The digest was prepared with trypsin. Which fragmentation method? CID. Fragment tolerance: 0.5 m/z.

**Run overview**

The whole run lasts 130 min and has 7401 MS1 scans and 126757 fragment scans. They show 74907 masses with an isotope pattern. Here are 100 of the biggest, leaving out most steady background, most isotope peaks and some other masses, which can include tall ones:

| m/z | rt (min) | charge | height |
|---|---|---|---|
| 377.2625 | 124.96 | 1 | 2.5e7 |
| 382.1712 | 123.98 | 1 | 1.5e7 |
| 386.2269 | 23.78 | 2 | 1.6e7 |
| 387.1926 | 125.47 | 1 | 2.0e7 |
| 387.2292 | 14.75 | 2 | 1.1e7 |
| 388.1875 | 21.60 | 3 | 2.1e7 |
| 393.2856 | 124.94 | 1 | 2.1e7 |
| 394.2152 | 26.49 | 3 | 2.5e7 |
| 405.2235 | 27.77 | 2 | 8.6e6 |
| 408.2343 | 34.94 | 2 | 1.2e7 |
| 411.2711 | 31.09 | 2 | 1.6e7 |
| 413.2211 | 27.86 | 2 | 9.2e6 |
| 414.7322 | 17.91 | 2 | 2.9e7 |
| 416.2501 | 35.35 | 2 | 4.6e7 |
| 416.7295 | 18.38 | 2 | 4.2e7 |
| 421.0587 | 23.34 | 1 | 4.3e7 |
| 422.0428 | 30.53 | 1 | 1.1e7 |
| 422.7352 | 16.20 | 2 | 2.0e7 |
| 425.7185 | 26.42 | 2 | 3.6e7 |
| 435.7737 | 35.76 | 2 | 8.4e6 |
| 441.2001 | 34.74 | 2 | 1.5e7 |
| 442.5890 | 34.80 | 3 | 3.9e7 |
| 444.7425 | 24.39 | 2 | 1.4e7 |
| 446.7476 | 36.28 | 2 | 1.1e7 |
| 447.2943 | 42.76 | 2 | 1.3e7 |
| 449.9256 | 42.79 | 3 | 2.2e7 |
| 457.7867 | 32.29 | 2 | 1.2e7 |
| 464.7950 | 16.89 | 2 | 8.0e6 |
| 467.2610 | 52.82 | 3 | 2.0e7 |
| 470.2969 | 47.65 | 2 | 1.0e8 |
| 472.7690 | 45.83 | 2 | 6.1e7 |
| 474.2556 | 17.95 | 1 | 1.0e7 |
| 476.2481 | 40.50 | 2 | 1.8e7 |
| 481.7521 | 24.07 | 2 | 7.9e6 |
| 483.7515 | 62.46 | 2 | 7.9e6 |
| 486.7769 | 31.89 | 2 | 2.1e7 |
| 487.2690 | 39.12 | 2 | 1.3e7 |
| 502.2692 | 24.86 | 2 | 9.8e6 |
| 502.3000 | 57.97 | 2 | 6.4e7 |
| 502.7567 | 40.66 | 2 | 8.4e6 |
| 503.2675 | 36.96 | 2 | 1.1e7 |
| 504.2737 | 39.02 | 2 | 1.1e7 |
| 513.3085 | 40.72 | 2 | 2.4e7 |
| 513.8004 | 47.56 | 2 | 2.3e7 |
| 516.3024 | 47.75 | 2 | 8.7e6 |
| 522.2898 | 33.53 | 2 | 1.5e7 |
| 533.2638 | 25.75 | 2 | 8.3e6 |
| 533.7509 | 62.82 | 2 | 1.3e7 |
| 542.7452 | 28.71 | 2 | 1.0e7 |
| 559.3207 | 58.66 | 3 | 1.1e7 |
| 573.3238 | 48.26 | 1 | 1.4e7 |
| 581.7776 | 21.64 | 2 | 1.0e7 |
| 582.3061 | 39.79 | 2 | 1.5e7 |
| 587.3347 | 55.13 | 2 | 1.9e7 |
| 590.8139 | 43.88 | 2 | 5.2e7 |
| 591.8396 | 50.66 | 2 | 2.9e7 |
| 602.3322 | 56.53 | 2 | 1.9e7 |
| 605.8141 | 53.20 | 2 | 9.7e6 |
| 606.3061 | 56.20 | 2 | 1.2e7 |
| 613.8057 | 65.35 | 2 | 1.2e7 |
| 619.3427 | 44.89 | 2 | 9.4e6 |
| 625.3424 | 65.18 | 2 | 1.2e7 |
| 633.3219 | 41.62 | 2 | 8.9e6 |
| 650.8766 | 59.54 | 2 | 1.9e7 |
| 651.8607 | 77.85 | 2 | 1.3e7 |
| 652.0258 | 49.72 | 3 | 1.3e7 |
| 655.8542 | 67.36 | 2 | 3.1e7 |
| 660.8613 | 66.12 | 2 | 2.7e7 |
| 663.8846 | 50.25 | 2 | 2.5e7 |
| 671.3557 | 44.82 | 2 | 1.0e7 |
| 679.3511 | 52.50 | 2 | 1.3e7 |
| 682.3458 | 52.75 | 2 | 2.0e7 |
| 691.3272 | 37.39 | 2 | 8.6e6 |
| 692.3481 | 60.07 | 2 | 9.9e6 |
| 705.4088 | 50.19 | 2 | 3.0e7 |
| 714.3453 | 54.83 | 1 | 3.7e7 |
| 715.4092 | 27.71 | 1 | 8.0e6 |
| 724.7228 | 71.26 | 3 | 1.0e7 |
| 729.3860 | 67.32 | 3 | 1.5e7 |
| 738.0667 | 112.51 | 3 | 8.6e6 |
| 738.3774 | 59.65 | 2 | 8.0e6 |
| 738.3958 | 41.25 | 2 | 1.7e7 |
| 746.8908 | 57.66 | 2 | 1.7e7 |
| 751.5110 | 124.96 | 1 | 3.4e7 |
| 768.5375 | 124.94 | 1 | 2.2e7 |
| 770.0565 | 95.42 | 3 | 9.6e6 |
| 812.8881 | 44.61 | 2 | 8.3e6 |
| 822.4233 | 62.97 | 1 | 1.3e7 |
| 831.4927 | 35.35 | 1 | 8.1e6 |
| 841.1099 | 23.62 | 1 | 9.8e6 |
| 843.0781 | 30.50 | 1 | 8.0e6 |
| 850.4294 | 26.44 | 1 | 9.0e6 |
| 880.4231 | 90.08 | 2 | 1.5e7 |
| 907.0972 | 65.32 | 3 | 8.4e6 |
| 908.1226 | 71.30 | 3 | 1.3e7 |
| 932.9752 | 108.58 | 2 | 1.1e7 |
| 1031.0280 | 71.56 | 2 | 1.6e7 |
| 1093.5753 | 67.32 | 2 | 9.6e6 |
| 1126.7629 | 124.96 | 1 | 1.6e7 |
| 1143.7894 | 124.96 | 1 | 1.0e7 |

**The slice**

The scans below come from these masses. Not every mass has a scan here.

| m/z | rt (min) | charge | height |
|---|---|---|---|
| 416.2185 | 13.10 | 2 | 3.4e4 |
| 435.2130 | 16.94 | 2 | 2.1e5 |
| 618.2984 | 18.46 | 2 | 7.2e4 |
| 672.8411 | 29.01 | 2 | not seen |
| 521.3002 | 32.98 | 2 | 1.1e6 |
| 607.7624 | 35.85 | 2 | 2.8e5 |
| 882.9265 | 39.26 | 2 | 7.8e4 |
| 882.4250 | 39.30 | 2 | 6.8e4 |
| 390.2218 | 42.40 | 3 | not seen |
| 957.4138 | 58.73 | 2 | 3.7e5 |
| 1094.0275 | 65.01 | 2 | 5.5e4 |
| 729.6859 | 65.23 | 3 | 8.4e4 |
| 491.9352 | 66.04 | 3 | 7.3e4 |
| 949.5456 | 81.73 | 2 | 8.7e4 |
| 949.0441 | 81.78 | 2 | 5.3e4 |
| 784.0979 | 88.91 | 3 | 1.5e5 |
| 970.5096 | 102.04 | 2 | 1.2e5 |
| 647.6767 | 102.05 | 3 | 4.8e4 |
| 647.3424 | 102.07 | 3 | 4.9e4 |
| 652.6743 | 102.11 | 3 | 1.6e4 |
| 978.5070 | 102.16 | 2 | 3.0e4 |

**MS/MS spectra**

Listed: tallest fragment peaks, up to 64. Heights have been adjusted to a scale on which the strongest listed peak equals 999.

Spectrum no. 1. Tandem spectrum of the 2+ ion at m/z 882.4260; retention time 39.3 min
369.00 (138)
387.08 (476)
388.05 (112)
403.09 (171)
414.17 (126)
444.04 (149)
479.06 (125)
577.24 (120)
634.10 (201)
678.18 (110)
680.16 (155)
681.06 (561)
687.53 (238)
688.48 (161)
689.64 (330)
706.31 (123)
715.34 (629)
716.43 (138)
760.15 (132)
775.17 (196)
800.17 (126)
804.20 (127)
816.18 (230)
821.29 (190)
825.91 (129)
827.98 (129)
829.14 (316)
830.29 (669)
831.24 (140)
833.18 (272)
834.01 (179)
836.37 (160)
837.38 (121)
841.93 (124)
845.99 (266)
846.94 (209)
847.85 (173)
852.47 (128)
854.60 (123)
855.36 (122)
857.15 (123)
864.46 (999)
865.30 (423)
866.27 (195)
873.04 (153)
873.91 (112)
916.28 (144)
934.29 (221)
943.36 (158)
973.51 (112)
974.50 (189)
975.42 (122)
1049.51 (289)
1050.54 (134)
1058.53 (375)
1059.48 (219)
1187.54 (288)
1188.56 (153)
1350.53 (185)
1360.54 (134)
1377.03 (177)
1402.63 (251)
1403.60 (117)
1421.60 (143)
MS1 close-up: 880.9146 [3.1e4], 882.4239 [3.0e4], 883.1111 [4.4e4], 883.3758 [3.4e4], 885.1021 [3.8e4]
Best candidate: ITQAYEDIDPQQSQK
How sure: 0.99
Fragment matches: 414.17 [b4] | 577.24 [b5] | 706.31 [b6] | 715.34 [y6] | 716.43 [y6 isotope] | 821.29 [b7] | 825.91 [y14++] | 830.29 [y7] | 831.24 [y7 isotope] | 934.29 [b8] | 943.36 [y8] | 1049.51 [b9] | 1050.54 [b9 isotope] | 1058.53 [y9] | 1059.48 [y9 isotope] | 1187.54 [y10] | 1188.56 [y10 isotope] | 1350.53 [y11] | 1402.63 [b12] | 1421.60 [y12]

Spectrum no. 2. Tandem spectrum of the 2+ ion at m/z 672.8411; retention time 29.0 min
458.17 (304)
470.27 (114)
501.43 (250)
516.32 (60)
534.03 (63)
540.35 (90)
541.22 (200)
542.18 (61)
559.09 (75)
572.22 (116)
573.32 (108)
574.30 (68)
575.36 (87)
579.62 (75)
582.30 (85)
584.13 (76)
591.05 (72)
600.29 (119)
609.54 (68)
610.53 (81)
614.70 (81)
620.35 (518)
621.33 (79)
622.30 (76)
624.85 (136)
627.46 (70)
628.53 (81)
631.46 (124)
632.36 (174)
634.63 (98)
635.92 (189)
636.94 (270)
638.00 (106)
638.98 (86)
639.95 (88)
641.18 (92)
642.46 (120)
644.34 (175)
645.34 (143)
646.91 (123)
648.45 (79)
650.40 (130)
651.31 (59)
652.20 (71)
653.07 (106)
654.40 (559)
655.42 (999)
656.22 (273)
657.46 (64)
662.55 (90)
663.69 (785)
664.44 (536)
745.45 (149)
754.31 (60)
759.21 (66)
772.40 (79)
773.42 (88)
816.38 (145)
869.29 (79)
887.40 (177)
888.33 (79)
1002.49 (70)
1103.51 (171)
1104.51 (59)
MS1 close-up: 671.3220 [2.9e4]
Best candidate: IQTDAATADPSVR
How sure: 0.99
Fragment matches: 458.17 [b4 or y4] | 573.32 [y5] | 582.30 [b6-H2O] | 600.29 [b6] | 644.34 [y6] | 663.69 [p-H2O++] | 745.45 [y7] | 754.31 [b8-H2O] | 772.40 [b8] | 816.38 [y8] | 887.40 [y9 or b9] | 1002.49 [y10] | 1103.51 [y11] | 1104.51 [y11 isotope]

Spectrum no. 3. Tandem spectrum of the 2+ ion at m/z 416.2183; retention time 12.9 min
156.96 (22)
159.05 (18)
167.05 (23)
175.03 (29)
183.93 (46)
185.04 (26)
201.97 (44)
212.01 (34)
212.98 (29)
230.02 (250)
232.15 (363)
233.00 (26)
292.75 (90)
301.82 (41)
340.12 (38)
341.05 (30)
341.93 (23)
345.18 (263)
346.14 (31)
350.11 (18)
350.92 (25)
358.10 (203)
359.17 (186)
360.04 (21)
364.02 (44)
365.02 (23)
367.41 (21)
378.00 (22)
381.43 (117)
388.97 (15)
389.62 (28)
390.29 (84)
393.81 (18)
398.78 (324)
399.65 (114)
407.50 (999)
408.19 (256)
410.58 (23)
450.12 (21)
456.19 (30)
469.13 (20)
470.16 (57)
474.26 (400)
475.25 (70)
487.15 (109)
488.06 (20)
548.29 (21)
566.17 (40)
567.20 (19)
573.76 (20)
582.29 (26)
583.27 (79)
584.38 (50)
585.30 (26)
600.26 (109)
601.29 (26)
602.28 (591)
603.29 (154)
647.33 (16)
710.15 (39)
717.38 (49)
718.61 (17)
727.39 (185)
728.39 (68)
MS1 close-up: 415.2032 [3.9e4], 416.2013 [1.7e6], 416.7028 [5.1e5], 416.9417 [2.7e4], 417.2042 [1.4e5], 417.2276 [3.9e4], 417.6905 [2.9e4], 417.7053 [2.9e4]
Best candidate: no peptide assigned

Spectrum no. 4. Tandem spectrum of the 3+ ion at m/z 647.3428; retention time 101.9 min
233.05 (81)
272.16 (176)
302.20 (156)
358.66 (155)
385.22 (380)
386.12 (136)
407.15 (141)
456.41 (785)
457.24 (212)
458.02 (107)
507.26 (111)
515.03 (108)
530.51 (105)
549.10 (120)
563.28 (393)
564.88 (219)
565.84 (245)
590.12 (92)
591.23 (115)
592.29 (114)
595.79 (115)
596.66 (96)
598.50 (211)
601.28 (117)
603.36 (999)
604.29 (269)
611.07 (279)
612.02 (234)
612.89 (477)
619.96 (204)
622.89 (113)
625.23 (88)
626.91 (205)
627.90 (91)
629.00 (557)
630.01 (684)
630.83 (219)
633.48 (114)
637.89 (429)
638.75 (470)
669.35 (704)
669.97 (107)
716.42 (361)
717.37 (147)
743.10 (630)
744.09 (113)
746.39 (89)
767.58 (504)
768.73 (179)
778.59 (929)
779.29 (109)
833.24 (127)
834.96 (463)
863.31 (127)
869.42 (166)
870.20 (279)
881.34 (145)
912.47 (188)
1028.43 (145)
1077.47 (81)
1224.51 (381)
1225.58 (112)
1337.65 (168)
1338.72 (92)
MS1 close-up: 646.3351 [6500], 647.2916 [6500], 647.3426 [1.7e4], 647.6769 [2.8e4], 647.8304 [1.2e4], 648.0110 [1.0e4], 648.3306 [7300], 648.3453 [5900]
Best candidate: AMGFPTEFFPVLFAIPR
How sure: 0.99
Fragment matches: 272.16 [y2] | 302.20 [y5++] | 385.22 [y3] | 386.12 [y3 isotope] | 407.15 [b4] | 456.41 [y4] | 457.24 [y4 isotope] | 515.03 [b9++] | 530.51 [y9++] | 563.28 [b10++] | 603.36 [y5] | 604.29 [y5 isotope] | 612.89 [b11++] | 669.35 [b12++] | 716.42 [y6] | 717.37 [y6 isotope] | 743.10 [b13++] | 767.58 [y13++] | 778.59 [b14++] | 834.96 [b15++] | 863.31 [b8-H2O] | 869.42 [y15++] | 881.34 [b8] | 912.47 [y8] | 1028.43 [b9] | 1224.51 [b11] | 1225.58 [b11 isotope] | 1337.65 [b12] | 1338.72 [b12 isotope]

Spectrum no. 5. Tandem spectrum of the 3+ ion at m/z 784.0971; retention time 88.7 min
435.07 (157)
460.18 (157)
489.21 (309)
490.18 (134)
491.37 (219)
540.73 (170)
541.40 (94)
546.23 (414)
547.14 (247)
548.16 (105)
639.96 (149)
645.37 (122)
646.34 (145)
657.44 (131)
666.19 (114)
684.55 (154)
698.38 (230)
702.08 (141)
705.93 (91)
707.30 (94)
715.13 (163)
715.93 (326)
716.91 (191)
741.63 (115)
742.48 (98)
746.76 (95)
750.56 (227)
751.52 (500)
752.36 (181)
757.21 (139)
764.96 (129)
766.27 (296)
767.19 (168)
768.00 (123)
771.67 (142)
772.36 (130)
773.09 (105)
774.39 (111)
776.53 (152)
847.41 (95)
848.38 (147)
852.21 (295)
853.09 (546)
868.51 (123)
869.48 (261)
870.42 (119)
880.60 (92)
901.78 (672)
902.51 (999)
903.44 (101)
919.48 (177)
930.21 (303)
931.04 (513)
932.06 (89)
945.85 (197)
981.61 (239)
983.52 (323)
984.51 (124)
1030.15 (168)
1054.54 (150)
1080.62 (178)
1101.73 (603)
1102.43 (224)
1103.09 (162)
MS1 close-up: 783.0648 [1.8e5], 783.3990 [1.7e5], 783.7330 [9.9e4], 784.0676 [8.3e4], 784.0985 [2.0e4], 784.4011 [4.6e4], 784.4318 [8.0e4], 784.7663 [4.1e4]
Best candidate: C[+57.0215]VEPLVGLLVSEANPAQLSVVR
How sure: 0.90
Fragment matches: 460.18 [y4] | 684.55 [b13++] | 698.38 [b6] | 741.63 [b14++] | 772.36 [y7] | 868.51 [b8] | 869.48 [y8] | 870.42 [y8 isotope] | 981.61 [b9 or y19++] | 983.52 [y9] | 984.51 [y9 isotope] | 1054.54 [y10] | 1080.62 [b10]

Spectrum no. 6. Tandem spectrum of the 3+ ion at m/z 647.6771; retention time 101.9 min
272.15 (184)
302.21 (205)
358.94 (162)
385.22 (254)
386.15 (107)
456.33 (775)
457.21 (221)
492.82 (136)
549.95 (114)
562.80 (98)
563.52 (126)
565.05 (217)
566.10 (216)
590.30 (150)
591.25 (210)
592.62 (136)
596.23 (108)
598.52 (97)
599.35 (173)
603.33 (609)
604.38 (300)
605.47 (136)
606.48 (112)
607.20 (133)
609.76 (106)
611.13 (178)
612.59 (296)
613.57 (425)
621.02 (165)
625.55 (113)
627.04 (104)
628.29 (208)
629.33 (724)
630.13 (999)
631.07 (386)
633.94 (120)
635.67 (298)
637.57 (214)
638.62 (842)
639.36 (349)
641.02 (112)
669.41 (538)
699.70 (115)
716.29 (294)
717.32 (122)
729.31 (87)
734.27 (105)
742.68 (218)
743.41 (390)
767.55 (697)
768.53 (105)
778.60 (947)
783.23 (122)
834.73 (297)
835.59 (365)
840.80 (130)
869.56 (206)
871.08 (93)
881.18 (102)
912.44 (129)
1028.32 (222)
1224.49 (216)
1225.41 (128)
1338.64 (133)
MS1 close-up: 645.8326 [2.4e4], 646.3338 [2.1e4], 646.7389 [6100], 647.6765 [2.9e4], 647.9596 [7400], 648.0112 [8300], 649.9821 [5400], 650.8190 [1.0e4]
Best candidate: AMGFPTEFFPVLFAIPR isolated at M+1
How sure: 0.99
Fragment matches: 272.15 [y2] | 302.21 [y5++] | 385.22 [y3] | 456.33 [y4] | 457.21 [y4 isotope] | 563.52 [b10++] | 603.33 [y5] | 604.38 [y5 isotope] | 669.41 [b12++] | 716.29 [y6 or b7-H2O] | 734.27 [b7] | 742.68 [b13++] | 767.55 [y13++] | 778.60 [b14++] | 834.73 [b15++] | 840.80 [y14++] | 869.56 [y15++] | 881.18 [b8] | 912.44 [y8] | 1028.32 [b9] | 1224.49 [b11] | 1225.41 [b11 isotope]

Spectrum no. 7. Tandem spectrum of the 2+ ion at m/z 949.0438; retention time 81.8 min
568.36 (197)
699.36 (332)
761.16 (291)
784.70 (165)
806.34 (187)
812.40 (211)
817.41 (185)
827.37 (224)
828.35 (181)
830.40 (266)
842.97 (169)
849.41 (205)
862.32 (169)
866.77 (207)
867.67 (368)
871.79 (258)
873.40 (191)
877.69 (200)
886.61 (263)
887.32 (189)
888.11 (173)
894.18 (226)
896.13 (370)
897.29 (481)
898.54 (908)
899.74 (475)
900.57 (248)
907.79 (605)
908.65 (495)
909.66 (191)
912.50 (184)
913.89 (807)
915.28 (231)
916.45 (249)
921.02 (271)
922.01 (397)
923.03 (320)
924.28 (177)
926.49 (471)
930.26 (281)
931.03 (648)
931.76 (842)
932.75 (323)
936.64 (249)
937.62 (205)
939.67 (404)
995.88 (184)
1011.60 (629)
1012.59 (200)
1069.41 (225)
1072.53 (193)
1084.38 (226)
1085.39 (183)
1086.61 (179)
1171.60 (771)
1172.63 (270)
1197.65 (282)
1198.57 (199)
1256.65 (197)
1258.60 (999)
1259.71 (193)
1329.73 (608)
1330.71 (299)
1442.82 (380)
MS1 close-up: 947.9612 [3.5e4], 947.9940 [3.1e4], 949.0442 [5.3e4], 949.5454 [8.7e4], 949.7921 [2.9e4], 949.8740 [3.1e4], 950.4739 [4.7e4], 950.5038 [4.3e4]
Best candidate: VNQLLASC[+57.0215]PIEVLTLVK
How sure: 0.90
Fragment matches: 568.36 [b5] | 939.67 [p-H2O++] | 1011.60 [y9] | 1012.59 [y9 isotope] | 1171.60 [y10] | 1172.63 [y10 isotope] | 1258.60 [y11] | 1259.71 [y11 isotope] | 1329.73 [y12] | 1330.71 [y12 isotope] | 1442.82 [y13]

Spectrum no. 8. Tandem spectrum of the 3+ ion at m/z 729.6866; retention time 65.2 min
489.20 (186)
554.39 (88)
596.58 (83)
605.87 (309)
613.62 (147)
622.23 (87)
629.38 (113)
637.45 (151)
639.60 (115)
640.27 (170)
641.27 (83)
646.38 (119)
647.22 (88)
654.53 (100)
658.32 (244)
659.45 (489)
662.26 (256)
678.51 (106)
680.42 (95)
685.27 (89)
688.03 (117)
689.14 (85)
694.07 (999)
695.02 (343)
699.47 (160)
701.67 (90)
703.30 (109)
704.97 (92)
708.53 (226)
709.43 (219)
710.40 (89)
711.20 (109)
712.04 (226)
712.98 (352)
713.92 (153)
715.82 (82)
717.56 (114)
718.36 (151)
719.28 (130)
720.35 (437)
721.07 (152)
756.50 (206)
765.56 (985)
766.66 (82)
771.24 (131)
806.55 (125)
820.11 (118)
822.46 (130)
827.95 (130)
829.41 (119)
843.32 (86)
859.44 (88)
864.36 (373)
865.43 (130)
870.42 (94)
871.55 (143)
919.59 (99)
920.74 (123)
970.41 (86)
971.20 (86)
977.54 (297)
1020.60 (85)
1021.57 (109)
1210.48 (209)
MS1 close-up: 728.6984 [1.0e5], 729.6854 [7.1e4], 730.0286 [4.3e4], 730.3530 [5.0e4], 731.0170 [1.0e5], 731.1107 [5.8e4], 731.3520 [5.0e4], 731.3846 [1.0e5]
Best candidate: EVASGTIPDPGWIEDSGEVTK
How sure: 0.60
Fragment matches: 605.87 [b12++] | 640.27 [b7-H2O] | 641.27 [b7-H2O isotope] | 658.32 [b7] | 659.45 [y12++] | 662.26 [b13++] | 765.56 [y14++] | 827.95 [b16++] | 864.36 [y8] | 865.43 [y8 isotope] | 870.42 [b9] | 970.41 [b19++] | 977.54 [y9] | 1210.48 [b12]

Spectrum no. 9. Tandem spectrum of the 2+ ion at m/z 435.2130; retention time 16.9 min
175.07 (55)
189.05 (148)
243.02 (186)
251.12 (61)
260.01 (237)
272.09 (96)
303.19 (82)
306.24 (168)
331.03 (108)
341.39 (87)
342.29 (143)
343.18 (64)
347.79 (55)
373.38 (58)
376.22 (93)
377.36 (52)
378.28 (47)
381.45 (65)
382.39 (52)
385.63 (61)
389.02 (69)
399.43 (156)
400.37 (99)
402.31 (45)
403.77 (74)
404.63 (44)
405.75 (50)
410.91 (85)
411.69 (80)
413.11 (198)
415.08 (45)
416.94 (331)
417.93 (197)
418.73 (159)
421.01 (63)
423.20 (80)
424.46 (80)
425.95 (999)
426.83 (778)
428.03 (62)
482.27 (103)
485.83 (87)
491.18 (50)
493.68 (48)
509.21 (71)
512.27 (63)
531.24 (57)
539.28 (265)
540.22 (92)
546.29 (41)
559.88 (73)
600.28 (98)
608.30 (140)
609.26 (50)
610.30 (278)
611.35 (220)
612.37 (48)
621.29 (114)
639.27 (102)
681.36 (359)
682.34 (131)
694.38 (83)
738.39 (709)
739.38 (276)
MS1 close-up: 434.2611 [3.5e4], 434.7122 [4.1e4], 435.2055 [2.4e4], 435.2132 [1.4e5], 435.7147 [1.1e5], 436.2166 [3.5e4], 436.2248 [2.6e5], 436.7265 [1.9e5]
Best candidate: MGAAYGTAK
How sure: 0.75
Fragment matches: 189.05 [b2] | 260.01 [b3] | 331.03 [b4] | 341.39 [y7++] | 376.22 [y4] | 425.95 [p-H2O++] | 539.28 [y5] | 540.22 [y5 isotope] | 610.30 [y6] | 681.36 [y7] | 682.34 [y7 isotope] | 738.39 [y8] | 739.38 [y8 isotope]

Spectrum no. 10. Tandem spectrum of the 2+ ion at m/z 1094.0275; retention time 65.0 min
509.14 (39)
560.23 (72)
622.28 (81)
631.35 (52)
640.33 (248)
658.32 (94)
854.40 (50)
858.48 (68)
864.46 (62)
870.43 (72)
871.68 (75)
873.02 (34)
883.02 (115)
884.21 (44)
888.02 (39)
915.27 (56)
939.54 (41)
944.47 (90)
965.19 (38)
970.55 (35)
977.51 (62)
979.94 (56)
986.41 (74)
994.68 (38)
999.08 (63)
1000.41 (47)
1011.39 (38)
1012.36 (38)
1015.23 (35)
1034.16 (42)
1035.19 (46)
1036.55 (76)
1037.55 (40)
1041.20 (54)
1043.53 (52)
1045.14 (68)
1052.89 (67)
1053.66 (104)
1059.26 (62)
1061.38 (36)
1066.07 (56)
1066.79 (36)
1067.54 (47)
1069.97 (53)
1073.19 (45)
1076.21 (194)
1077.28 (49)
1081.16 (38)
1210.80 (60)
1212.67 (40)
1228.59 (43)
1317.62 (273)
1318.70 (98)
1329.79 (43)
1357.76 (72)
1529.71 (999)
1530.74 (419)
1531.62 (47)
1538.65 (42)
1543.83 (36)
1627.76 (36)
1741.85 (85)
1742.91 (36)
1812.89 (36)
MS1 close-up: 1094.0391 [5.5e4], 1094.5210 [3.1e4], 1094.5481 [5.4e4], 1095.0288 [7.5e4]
Best candidate: EVASGTIPDPGWIEDSGEVTK
How sure: 0.90
Fragment matches: 640.33 [b7-H2O] | 658.32 [b7] | 864.46 [y8] | 870.43 [b9] | 939.54 [a10] | 944.47 [y18++] | 977.51 [y9] | 979.94 [y19++] | 1317.62 [y12] | 1318.70 [y12 isotope] | 1529.71 [y14] | 1530.74 [y14 isotope] | 1812.89 [a18]

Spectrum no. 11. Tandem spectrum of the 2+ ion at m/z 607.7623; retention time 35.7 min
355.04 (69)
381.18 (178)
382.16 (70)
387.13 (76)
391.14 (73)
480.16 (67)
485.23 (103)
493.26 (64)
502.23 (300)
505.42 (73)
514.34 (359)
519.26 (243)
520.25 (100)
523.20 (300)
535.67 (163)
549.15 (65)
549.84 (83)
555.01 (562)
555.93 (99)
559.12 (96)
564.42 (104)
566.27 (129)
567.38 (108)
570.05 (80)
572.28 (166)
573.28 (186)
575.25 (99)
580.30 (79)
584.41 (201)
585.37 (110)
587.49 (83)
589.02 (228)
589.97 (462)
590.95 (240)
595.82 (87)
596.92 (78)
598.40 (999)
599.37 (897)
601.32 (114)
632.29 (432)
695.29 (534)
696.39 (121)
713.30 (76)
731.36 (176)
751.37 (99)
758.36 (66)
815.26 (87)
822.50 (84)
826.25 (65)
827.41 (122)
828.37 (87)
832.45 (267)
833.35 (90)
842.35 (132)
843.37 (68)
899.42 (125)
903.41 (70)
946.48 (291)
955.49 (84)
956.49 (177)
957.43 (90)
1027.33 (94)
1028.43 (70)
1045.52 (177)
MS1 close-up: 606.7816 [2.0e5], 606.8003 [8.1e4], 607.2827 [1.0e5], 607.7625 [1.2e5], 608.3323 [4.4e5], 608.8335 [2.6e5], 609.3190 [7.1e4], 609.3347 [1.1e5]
Best candidate: SGGGGGFGDSGFGR
How sure: 0.99
Fragment matches: 355.04 [b6-H2O] | 502.23 [b7-H2O] | 523.20 [y5] | 535.67 [y12++] | 549.15 [a8] | 559.12 [b8-H2O] | 564.42 [y13++] | 598.40 [p-H2O++] | 695.29 [y7] | 696.39 [y7 isotope] | 842.35 [y8] | 843.37 [y8 isotope] | 899.42 [y9] | 956.49 [y10] | 957.43 [y10 isotope]

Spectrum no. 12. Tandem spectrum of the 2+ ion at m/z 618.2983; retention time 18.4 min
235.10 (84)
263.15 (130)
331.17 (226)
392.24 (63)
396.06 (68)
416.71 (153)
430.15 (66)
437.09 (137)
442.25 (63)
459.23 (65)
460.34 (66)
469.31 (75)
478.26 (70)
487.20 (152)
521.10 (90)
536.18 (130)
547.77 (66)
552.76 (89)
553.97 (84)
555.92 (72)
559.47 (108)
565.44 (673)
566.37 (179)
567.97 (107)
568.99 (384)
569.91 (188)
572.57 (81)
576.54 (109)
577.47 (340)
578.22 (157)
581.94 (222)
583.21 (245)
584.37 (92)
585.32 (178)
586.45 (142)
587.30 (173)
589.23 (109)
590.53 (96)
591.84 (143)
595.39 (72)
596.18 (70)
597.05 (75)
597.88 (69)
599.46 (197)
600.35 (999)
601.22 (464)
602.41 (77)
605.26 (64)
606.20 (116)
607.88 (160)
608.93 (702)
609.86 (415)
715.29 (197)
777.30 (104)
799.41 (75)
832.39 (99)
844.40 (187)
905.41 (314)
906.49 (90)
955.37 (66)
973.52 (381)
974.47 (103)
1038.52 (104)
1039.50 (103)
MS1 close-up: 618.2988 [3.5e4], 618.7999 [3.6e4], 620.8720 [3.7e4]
Best candidate: VYEEGAQQPSK
How sure: 0.99
Fragment matches: 235.10 [a2] | 263.15 [b2] | 331.17 [y3] | 392.24 [b3] | 442.25 [y4-NH3] | 459.23 [y4] | 478.26 [y9-H2O++] | 487.20 [y9++] | 521.10 [b4] | 568.99 [y10++] | 578.22 [b5] | 587.30 [y5] | 608.93 [p-H2O++] | 715.29 [y7] | 777.30 [b7] | 844.40 [y8] | 905.41 [b8] | 906.49 [b8 isotope] | 955.37 [y9-H2O] | 973.52 [y9] | 974.47 [y9 isotope]

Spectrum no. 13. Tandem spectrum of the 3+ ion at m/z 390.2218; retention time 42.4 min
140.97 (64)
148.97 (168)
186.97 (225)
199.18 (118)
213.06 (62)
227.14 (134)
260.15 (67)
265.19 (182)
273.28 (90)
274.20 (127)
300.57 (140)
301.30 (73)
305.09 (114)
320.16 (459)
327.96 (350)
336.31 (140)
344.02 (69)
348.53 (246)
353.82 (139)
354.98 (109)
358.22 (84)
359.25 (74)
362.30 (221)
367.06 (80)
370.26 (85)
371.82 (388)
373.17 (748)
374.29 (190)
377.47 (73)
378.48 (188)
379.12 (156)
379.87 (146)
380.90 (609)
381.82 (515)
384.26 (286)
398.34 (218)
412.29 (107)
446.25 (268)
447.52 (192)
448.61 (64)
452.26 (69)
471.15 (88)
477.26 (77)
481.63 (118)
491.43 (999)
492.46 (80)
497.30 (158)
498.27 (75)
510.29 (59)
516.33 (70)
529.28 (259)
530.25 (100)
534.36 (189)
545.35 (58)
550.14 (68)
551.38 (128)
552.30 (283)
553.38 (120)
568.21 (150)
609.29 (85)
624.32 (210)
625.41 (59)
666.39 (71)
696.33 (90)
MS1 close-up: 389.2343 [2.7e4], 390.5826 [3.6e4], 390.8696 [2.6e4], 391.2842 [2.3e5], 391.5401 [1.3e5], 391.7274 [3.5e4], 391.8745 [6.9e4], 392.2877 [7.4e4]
Best candidate: ADPAAAAAGVVVR isolated at M+1
How sure: 0.99
Fragment matches: 186.97 [b2] | 274.20 [y2] | 300.57 [y6++] | 320.16 [b8++] | 336.31 [y7++] | 348.53 [b9++] | 371.82 [y8++] | 373.17 [y3] | 374.29 [y3 isotope] | 398.34 [b10++] | 491.43 [y11++] | 497.30 [b12++ or b6] | 529.28 [y5] | 530.25 [y5 isotope] | 568.21 [b7] | 696.33 [b9]

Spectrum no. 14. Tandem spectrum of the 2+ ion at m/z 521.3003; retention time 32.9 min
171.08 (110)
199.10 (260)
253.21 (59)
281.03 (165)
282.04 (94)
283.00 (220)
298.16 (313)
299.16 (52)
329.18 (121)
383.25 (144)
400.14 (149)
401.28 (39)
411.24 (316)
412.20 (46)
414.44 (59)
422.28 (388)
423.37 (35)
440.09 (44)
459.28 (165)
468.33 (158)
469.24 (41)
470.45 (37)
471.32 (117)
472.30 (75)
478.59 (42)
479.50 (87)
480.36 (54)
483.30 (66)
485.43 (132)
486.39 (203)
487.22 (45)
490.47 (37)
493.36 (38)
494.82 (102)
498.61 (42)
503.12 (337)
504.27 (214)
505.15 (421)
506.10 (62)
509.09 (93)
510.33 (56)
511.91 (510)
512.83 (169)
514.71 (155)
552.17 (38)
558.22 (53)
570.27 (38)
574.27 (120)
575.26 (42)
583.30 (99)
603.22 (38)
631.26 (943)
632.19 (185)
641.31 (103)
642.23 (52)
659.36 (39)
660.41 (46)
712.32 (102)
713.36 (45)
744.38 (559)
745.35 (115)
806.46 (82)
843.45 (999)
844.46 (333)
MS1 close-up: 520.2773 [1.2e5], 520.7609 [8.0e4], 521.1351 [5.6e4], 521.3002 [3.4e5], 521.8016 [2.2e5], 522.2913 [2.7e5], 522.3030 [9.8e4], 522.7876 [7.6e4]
Best candidate: VVVIGDPGTGK
How sure: 0.99
Fragment matches: 171.08 [a2] | 199.10 [b2] | 298.16 [b3] | 383.25 [a4] | 411.24 [b4] | 412.20 [b4 isotope] | 422.28 [y9++] | 459.28 [y5] | 468.33 [b5] | 469.24 [b5 isotope] | 511.91 [p-H2O++] | 574.27 [y6] | 575.26 [y6 isotope] | 583.30 [b6] | 631.26 [y7] | 632.19 [y7 isotope] | 744.38 [y8] | 745.35 [y8 isotope] | 843.45 [y9] | 844.46 [y9 isotope]

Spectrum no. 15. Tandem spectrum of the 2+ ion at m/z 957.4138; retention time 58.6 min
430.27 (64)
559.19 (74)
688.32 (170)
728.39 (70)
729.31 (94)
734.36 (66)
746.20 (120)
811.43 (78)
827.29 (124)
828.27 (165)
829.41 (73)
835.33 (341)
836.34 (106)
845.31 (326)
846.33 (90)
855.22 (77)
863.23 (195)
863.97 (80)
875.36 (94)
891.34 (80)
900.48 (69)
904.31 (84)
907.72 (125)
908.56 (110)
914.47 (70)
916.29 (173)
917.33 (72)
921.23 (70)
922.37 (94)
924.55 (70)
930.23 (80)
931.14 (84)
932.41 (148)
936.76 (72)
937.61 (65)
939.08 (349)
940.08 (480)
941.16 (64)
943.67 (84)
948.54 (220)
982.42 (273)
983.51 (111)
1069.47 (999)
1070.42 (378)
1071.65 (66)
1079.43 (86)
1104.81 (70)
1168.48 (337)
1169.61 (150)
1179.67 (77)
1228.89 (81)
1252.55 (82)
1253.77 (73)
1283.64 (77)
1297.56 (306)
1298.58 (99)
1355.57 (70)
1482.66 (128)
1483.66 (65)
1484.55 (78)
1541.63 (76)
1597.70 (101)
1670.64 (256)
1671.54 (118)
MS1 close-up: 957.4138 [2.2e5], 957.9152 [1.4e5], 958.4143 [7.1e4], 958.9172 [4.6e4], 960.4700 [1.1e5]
Best candidate: GMQDGQEVSFFEEGEPK
How sure: 0.99
Fragment matches: 430.27 [y4] | 559.19 [y5] | 688.32 [y6] | 729.31 [b7-NH3] | 746.20 [b7] | 827.29 [b8-H2O] | 828.27 [b8-NH3] | 829.41 [b8-NH3 isotope] | 835.33 [y7] | 836.34 [y7 isotope] | 845.31 [b8] | 846.33 [b8 isotope] | 863.23 [y15++] | 904.31 [a9] | 914.47 [b9-H2O] | 932.41 [b9] | 948.54 [p-H2O++] | 982.42 [y8] | 983.51 [y8 isotope] | 1069.47 [y9] | 1070.42 [y9 isotope] | 1079.43 [b10] | 1168.48 [y10] | 1169.61 [y10 isotope] | 1297.56 [y11] | 1298.58 [y11 isotope] | 1355.57 [b12] | 1482.66 [y13] | 1483.66 [y13 isotope] | 1484.55 [b13] | 1541.63 [b14] | 1597.70 [y14] | 1670.64 [b15] | 1671.54 [b15 isotope]

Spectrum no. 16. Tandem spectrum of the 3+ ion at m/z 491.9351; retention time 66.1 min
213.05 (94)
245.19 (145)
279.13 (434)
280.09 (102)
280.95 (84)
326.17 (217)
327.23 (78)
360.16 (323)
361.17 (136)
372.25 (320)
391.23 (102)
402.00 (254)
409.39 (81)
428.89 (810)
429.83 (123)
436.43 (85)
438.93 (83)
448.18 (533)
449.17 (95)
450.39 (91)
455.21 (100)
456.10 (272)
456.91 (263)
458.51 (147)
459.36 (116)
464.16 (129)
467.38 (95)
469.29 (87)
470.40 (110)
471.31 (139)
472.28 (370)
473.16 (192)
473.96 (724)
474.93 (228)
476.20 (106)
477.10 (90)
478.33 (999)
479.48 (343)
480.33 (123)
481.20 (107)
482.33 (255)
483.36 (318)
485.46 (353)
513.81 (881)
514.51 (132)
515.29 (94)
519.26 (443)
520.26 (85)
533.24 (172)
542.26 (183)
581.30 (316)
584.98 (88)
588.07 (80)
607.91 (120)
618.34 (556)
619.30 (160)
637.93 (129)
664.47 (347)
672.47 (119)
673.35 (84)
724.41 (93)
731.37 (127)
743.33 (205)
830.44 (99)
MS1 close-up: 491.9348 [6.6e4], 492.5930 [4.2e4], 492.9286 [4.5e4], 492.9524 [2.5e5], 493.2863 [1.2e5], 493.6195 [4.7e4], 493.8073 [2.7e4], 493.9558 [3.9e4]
Best candidate: RAPSMEALVAGMLK
How sure: 0.99
Fragment matches: 372.25 [b7++] | 391.23 [y3] | 402.00 [y8++] | 428.89 [b8++] | 448.18 [y4] | 449.17 [y4 isotope] | 478.33 [b9++] | 513.81 [b10++] | 519.26 [y5] | 520.26 [y5 isotope] | 542.26 [b11++] | 607.91 [b12++] | 618.34 [y6] | 619.30 [y6 isotope] | 664.47 [b13++] | 731.37 [y7] | 743.33 [b7]

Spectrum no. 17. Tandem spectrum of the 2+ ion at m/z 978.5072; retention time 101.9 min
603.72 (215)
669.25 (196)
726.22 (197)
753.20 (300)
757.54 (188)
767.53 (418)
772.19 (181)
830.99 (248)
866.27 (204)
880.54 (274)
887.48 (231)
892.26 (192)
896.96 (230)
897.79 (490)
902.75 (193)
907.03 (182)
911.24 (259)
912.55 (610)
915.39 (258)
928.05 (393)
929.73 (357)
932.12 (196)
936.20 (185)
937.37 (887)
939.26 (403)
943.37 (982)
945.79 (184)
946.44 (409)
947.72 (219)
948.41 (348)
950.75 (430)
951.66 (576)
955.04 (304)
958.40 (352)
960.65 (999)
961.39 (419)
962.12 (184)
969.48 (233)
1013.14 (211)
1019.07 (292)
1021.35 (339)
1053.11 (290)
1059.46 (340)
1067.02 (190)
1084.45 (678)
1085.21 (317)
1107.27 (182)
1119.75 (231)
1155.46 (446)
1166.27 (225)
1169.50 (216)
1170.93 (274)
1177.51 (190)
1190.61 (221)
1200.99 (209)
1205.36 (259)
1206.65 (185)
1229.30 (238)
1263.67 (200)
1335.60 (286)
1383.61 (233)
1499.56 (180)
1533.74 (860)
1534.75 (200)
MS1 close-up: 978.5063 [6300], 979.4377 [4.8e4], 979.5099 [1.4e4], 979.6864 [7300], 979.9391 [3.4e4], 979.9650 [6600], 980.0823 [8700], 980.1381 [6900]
Best candidate: AM[+15.9949]GFPTEFFPVLFAIPR
How sure: 0.90
Fragment matches: 767.53 [y13++] | 912.55 [y8] | 943.37 [y16++] | 969.48 [p-H2O++] | 1059.46 [y9] | 1206.65 [y10] | 1335.60 [y11 or b12-H2O] | 1533.74 [y13] | 1534.75 [y13 isotope]

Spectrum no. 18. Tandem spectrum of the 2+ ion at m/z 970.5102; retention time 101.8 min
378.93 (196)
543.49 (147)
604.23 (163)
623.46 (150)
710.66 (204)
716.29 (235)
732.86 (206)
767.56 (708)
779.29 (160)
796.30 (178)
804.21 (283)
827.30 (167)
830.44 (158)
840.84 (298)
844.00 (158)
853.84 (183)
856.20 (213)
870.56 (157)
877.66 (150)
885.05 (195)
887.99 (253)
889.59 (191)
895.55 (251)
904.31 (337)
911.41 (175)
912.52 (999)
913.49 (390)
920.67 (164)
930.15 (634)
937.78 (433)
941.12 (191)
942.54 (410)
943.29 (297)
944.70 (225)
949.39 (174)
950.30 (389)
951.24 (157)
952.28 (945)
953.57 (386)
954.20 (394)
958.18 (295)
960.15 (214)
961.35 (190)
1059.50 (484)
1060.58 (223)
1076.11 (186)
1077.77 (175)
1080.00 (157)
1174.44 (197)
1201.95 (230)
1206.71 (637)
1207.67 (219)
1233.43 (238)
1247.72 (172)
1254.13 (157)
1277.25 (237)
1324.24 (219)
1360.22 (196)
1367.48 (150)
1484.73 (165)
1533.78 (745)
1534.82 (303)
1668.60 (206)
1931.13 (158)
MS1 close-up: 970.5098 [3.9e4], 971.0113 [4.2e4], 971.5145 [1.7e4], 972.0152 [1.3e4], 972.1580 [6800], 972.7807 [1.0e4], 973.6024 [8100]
Against scan 17, this peptide measures about 15.99 Da lighter. Recurring here: that scan's y8, y9, y10, y13 and y13++.
Best candidate: AMGFPTEFFPVLFAIPR
How sure: 0.99
Fragment matches: 716.29 [y6 or b7-H2O] | 767.56 [y13++] | 840.84 [y14++] | 895.55 [y8-NH3] | 912.52 [y8] | 913.49 [y8 isotope] | 1059.50 [y9] | 1060.58 [y9 isotope] | 1206.71 [y10] | 1207.67 [y10 isotope] | 1484.73 [b13] | 1533.78 [y13] | 1534.82 [y13 isotope] | 1668.60 [b15]

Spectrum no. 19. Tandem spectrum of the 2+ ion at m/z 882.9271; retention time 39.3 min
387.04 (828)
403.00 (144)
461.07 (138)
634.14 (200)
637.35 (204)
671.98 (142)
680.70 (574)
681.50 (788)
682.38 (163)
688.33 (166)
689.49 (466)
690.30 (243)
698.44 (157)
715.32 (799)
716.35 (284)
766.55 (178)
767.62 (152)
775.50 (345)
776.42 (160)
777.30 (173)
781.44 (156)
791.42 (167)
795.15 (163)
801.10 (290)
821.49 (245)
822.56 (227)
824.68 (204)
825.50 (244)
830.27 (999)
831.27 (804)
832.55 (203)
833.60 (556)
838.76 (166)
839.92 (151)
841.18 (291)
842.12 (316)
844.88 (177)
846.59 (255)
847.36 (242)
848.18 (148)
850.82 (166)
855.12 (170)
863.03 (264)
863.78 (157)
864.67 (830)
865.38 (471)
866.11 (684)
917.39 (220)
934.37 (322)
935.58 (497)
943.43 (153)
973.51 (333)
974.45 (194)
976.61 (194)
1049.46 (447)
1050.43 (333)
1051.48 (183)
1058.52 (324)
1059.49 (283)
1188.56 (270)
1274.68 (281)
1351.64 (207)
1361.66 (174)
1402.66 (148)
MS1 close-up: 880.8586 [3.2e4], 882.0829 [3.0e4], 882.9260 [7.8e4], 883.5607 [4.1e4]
Best candidate: ITQAYEDIDPQQSQK isolated at M+1
How sure: 0.99
Fragment matches: 688.33 [b6-H2O] | 715.32 [y6] | 716.35 [y6 isotope] | 775.50 [y13++] | 830.27 [y7] | 917.39 [b8-NH3] | 934.37 [b8] | 943.43 [y8] | 1049.46 [b9] | 1050.43 [b9 isotope] | 1058.52 [y9] | 1274.68 [b11] | 1402.66 [b12]

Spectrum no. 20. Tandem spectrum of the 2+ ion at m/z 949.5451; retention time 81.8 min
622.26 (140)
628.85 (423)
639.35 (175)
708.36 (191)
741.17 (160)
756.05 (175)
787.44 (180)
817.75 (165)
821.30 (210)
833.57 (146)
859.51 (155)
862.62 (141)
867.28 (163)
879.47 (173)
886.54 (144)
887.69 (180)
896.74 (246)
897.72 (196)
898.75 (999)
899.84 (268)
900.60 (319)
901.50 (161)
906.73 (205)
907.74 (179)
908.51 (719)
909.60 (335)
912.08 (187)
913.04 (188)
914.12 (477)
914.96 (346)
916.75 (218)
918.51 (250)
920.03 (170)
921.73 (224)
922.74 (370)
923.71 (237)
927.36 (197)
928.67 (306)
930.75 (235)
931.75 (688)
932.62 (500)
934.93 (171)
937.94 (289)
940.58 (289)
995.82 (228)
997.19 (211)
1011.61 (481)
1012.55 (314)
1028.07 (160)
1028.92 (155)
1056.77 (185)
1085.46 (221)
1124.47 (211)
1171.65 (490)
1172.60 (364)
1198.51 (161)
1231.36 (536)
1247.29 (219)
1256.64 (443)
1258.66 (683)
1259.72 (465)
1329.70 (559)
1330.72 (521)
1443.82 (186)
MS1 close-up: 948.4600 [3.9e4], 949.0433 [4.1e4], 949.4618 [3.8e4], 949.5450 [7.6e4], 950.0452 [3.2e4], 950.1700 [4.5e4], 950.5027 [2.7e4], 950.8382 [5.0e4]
Best candidate: VNQLLASC[+57.0215]PIEVLTLVK isolated at M+1
How sure: 0.80
Fragment matches: 622.26 [b6-NH3] | 639.35 [b6] | 708.36 [b7-H2O] | 886.54 [b8] | 1011.61 [y9] | 1012.55 [y9 isotope] | 1171.65 [y10] | 1172.60 [y10 isotope] | 1258.66 [y11] | 1259.72 [y11 isotope] | 1329.70 [y12] | 1330.72 [y12 isotope]

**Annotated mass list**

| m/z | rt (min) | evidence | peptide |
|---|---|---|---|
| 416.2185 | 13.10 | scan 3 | unlabelled |
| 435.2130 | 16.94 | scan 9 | MGAAYGTAK (uncertain) |
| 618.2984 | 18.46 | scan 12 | VYEEGAQQPSK |
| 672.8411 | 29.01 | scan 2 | IQTDAATADPSVR |
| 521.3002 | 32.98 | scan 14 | VVVIGDPGTGK |
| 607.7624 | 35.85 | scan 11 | SGGGGGFGDSGFGR |
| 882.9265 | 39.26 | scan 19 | ITQAYEDIDPQQSQK isolated at M+1 |
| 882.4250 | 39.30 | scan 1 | ITQAYEDIDPQQSQK |
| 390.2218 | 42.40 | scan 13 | ADPAAAAAGVVVR isolated at M+1 |
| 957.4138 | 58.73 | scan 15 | GMQDGQEVSFFEEGEPK |
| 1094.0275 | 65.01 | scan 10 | EVASGTIPDPGWIEDSGEVTK |
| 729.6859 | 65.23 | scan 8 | EVASGTIPDPGWIEDSGEVTK (uncertain) |
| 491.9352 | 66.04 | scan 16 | RAPSMEALVAGMLK |
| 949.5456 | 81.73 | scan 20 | VNQLLASC[+57.0215]PIEVLTLVK isolated at M+1 (uncertain) |
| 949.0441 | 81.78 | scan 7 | VNQLLASC[+57.0215]PIEVLTLVK |
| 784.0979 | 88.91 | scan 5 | C[+57.0215]VEPLVGLLVSEANPAQLSVVR |
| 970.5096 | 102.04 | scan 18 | AMGFPTEFFPVLFAIPR |
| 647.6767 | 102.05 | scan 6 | AMGFPTEFFPVLFAIPR isolated at M+1 |
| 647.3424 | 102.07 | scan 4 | AMGFPTEFFPVLFAIPR |
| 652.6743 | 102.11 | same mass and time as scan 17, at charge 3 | AM[+15.9949]GFPTEFFPVLFAIPR |
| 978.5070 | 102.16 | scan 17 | AM[+15.9949]GFPTEFFPVLFAIPR |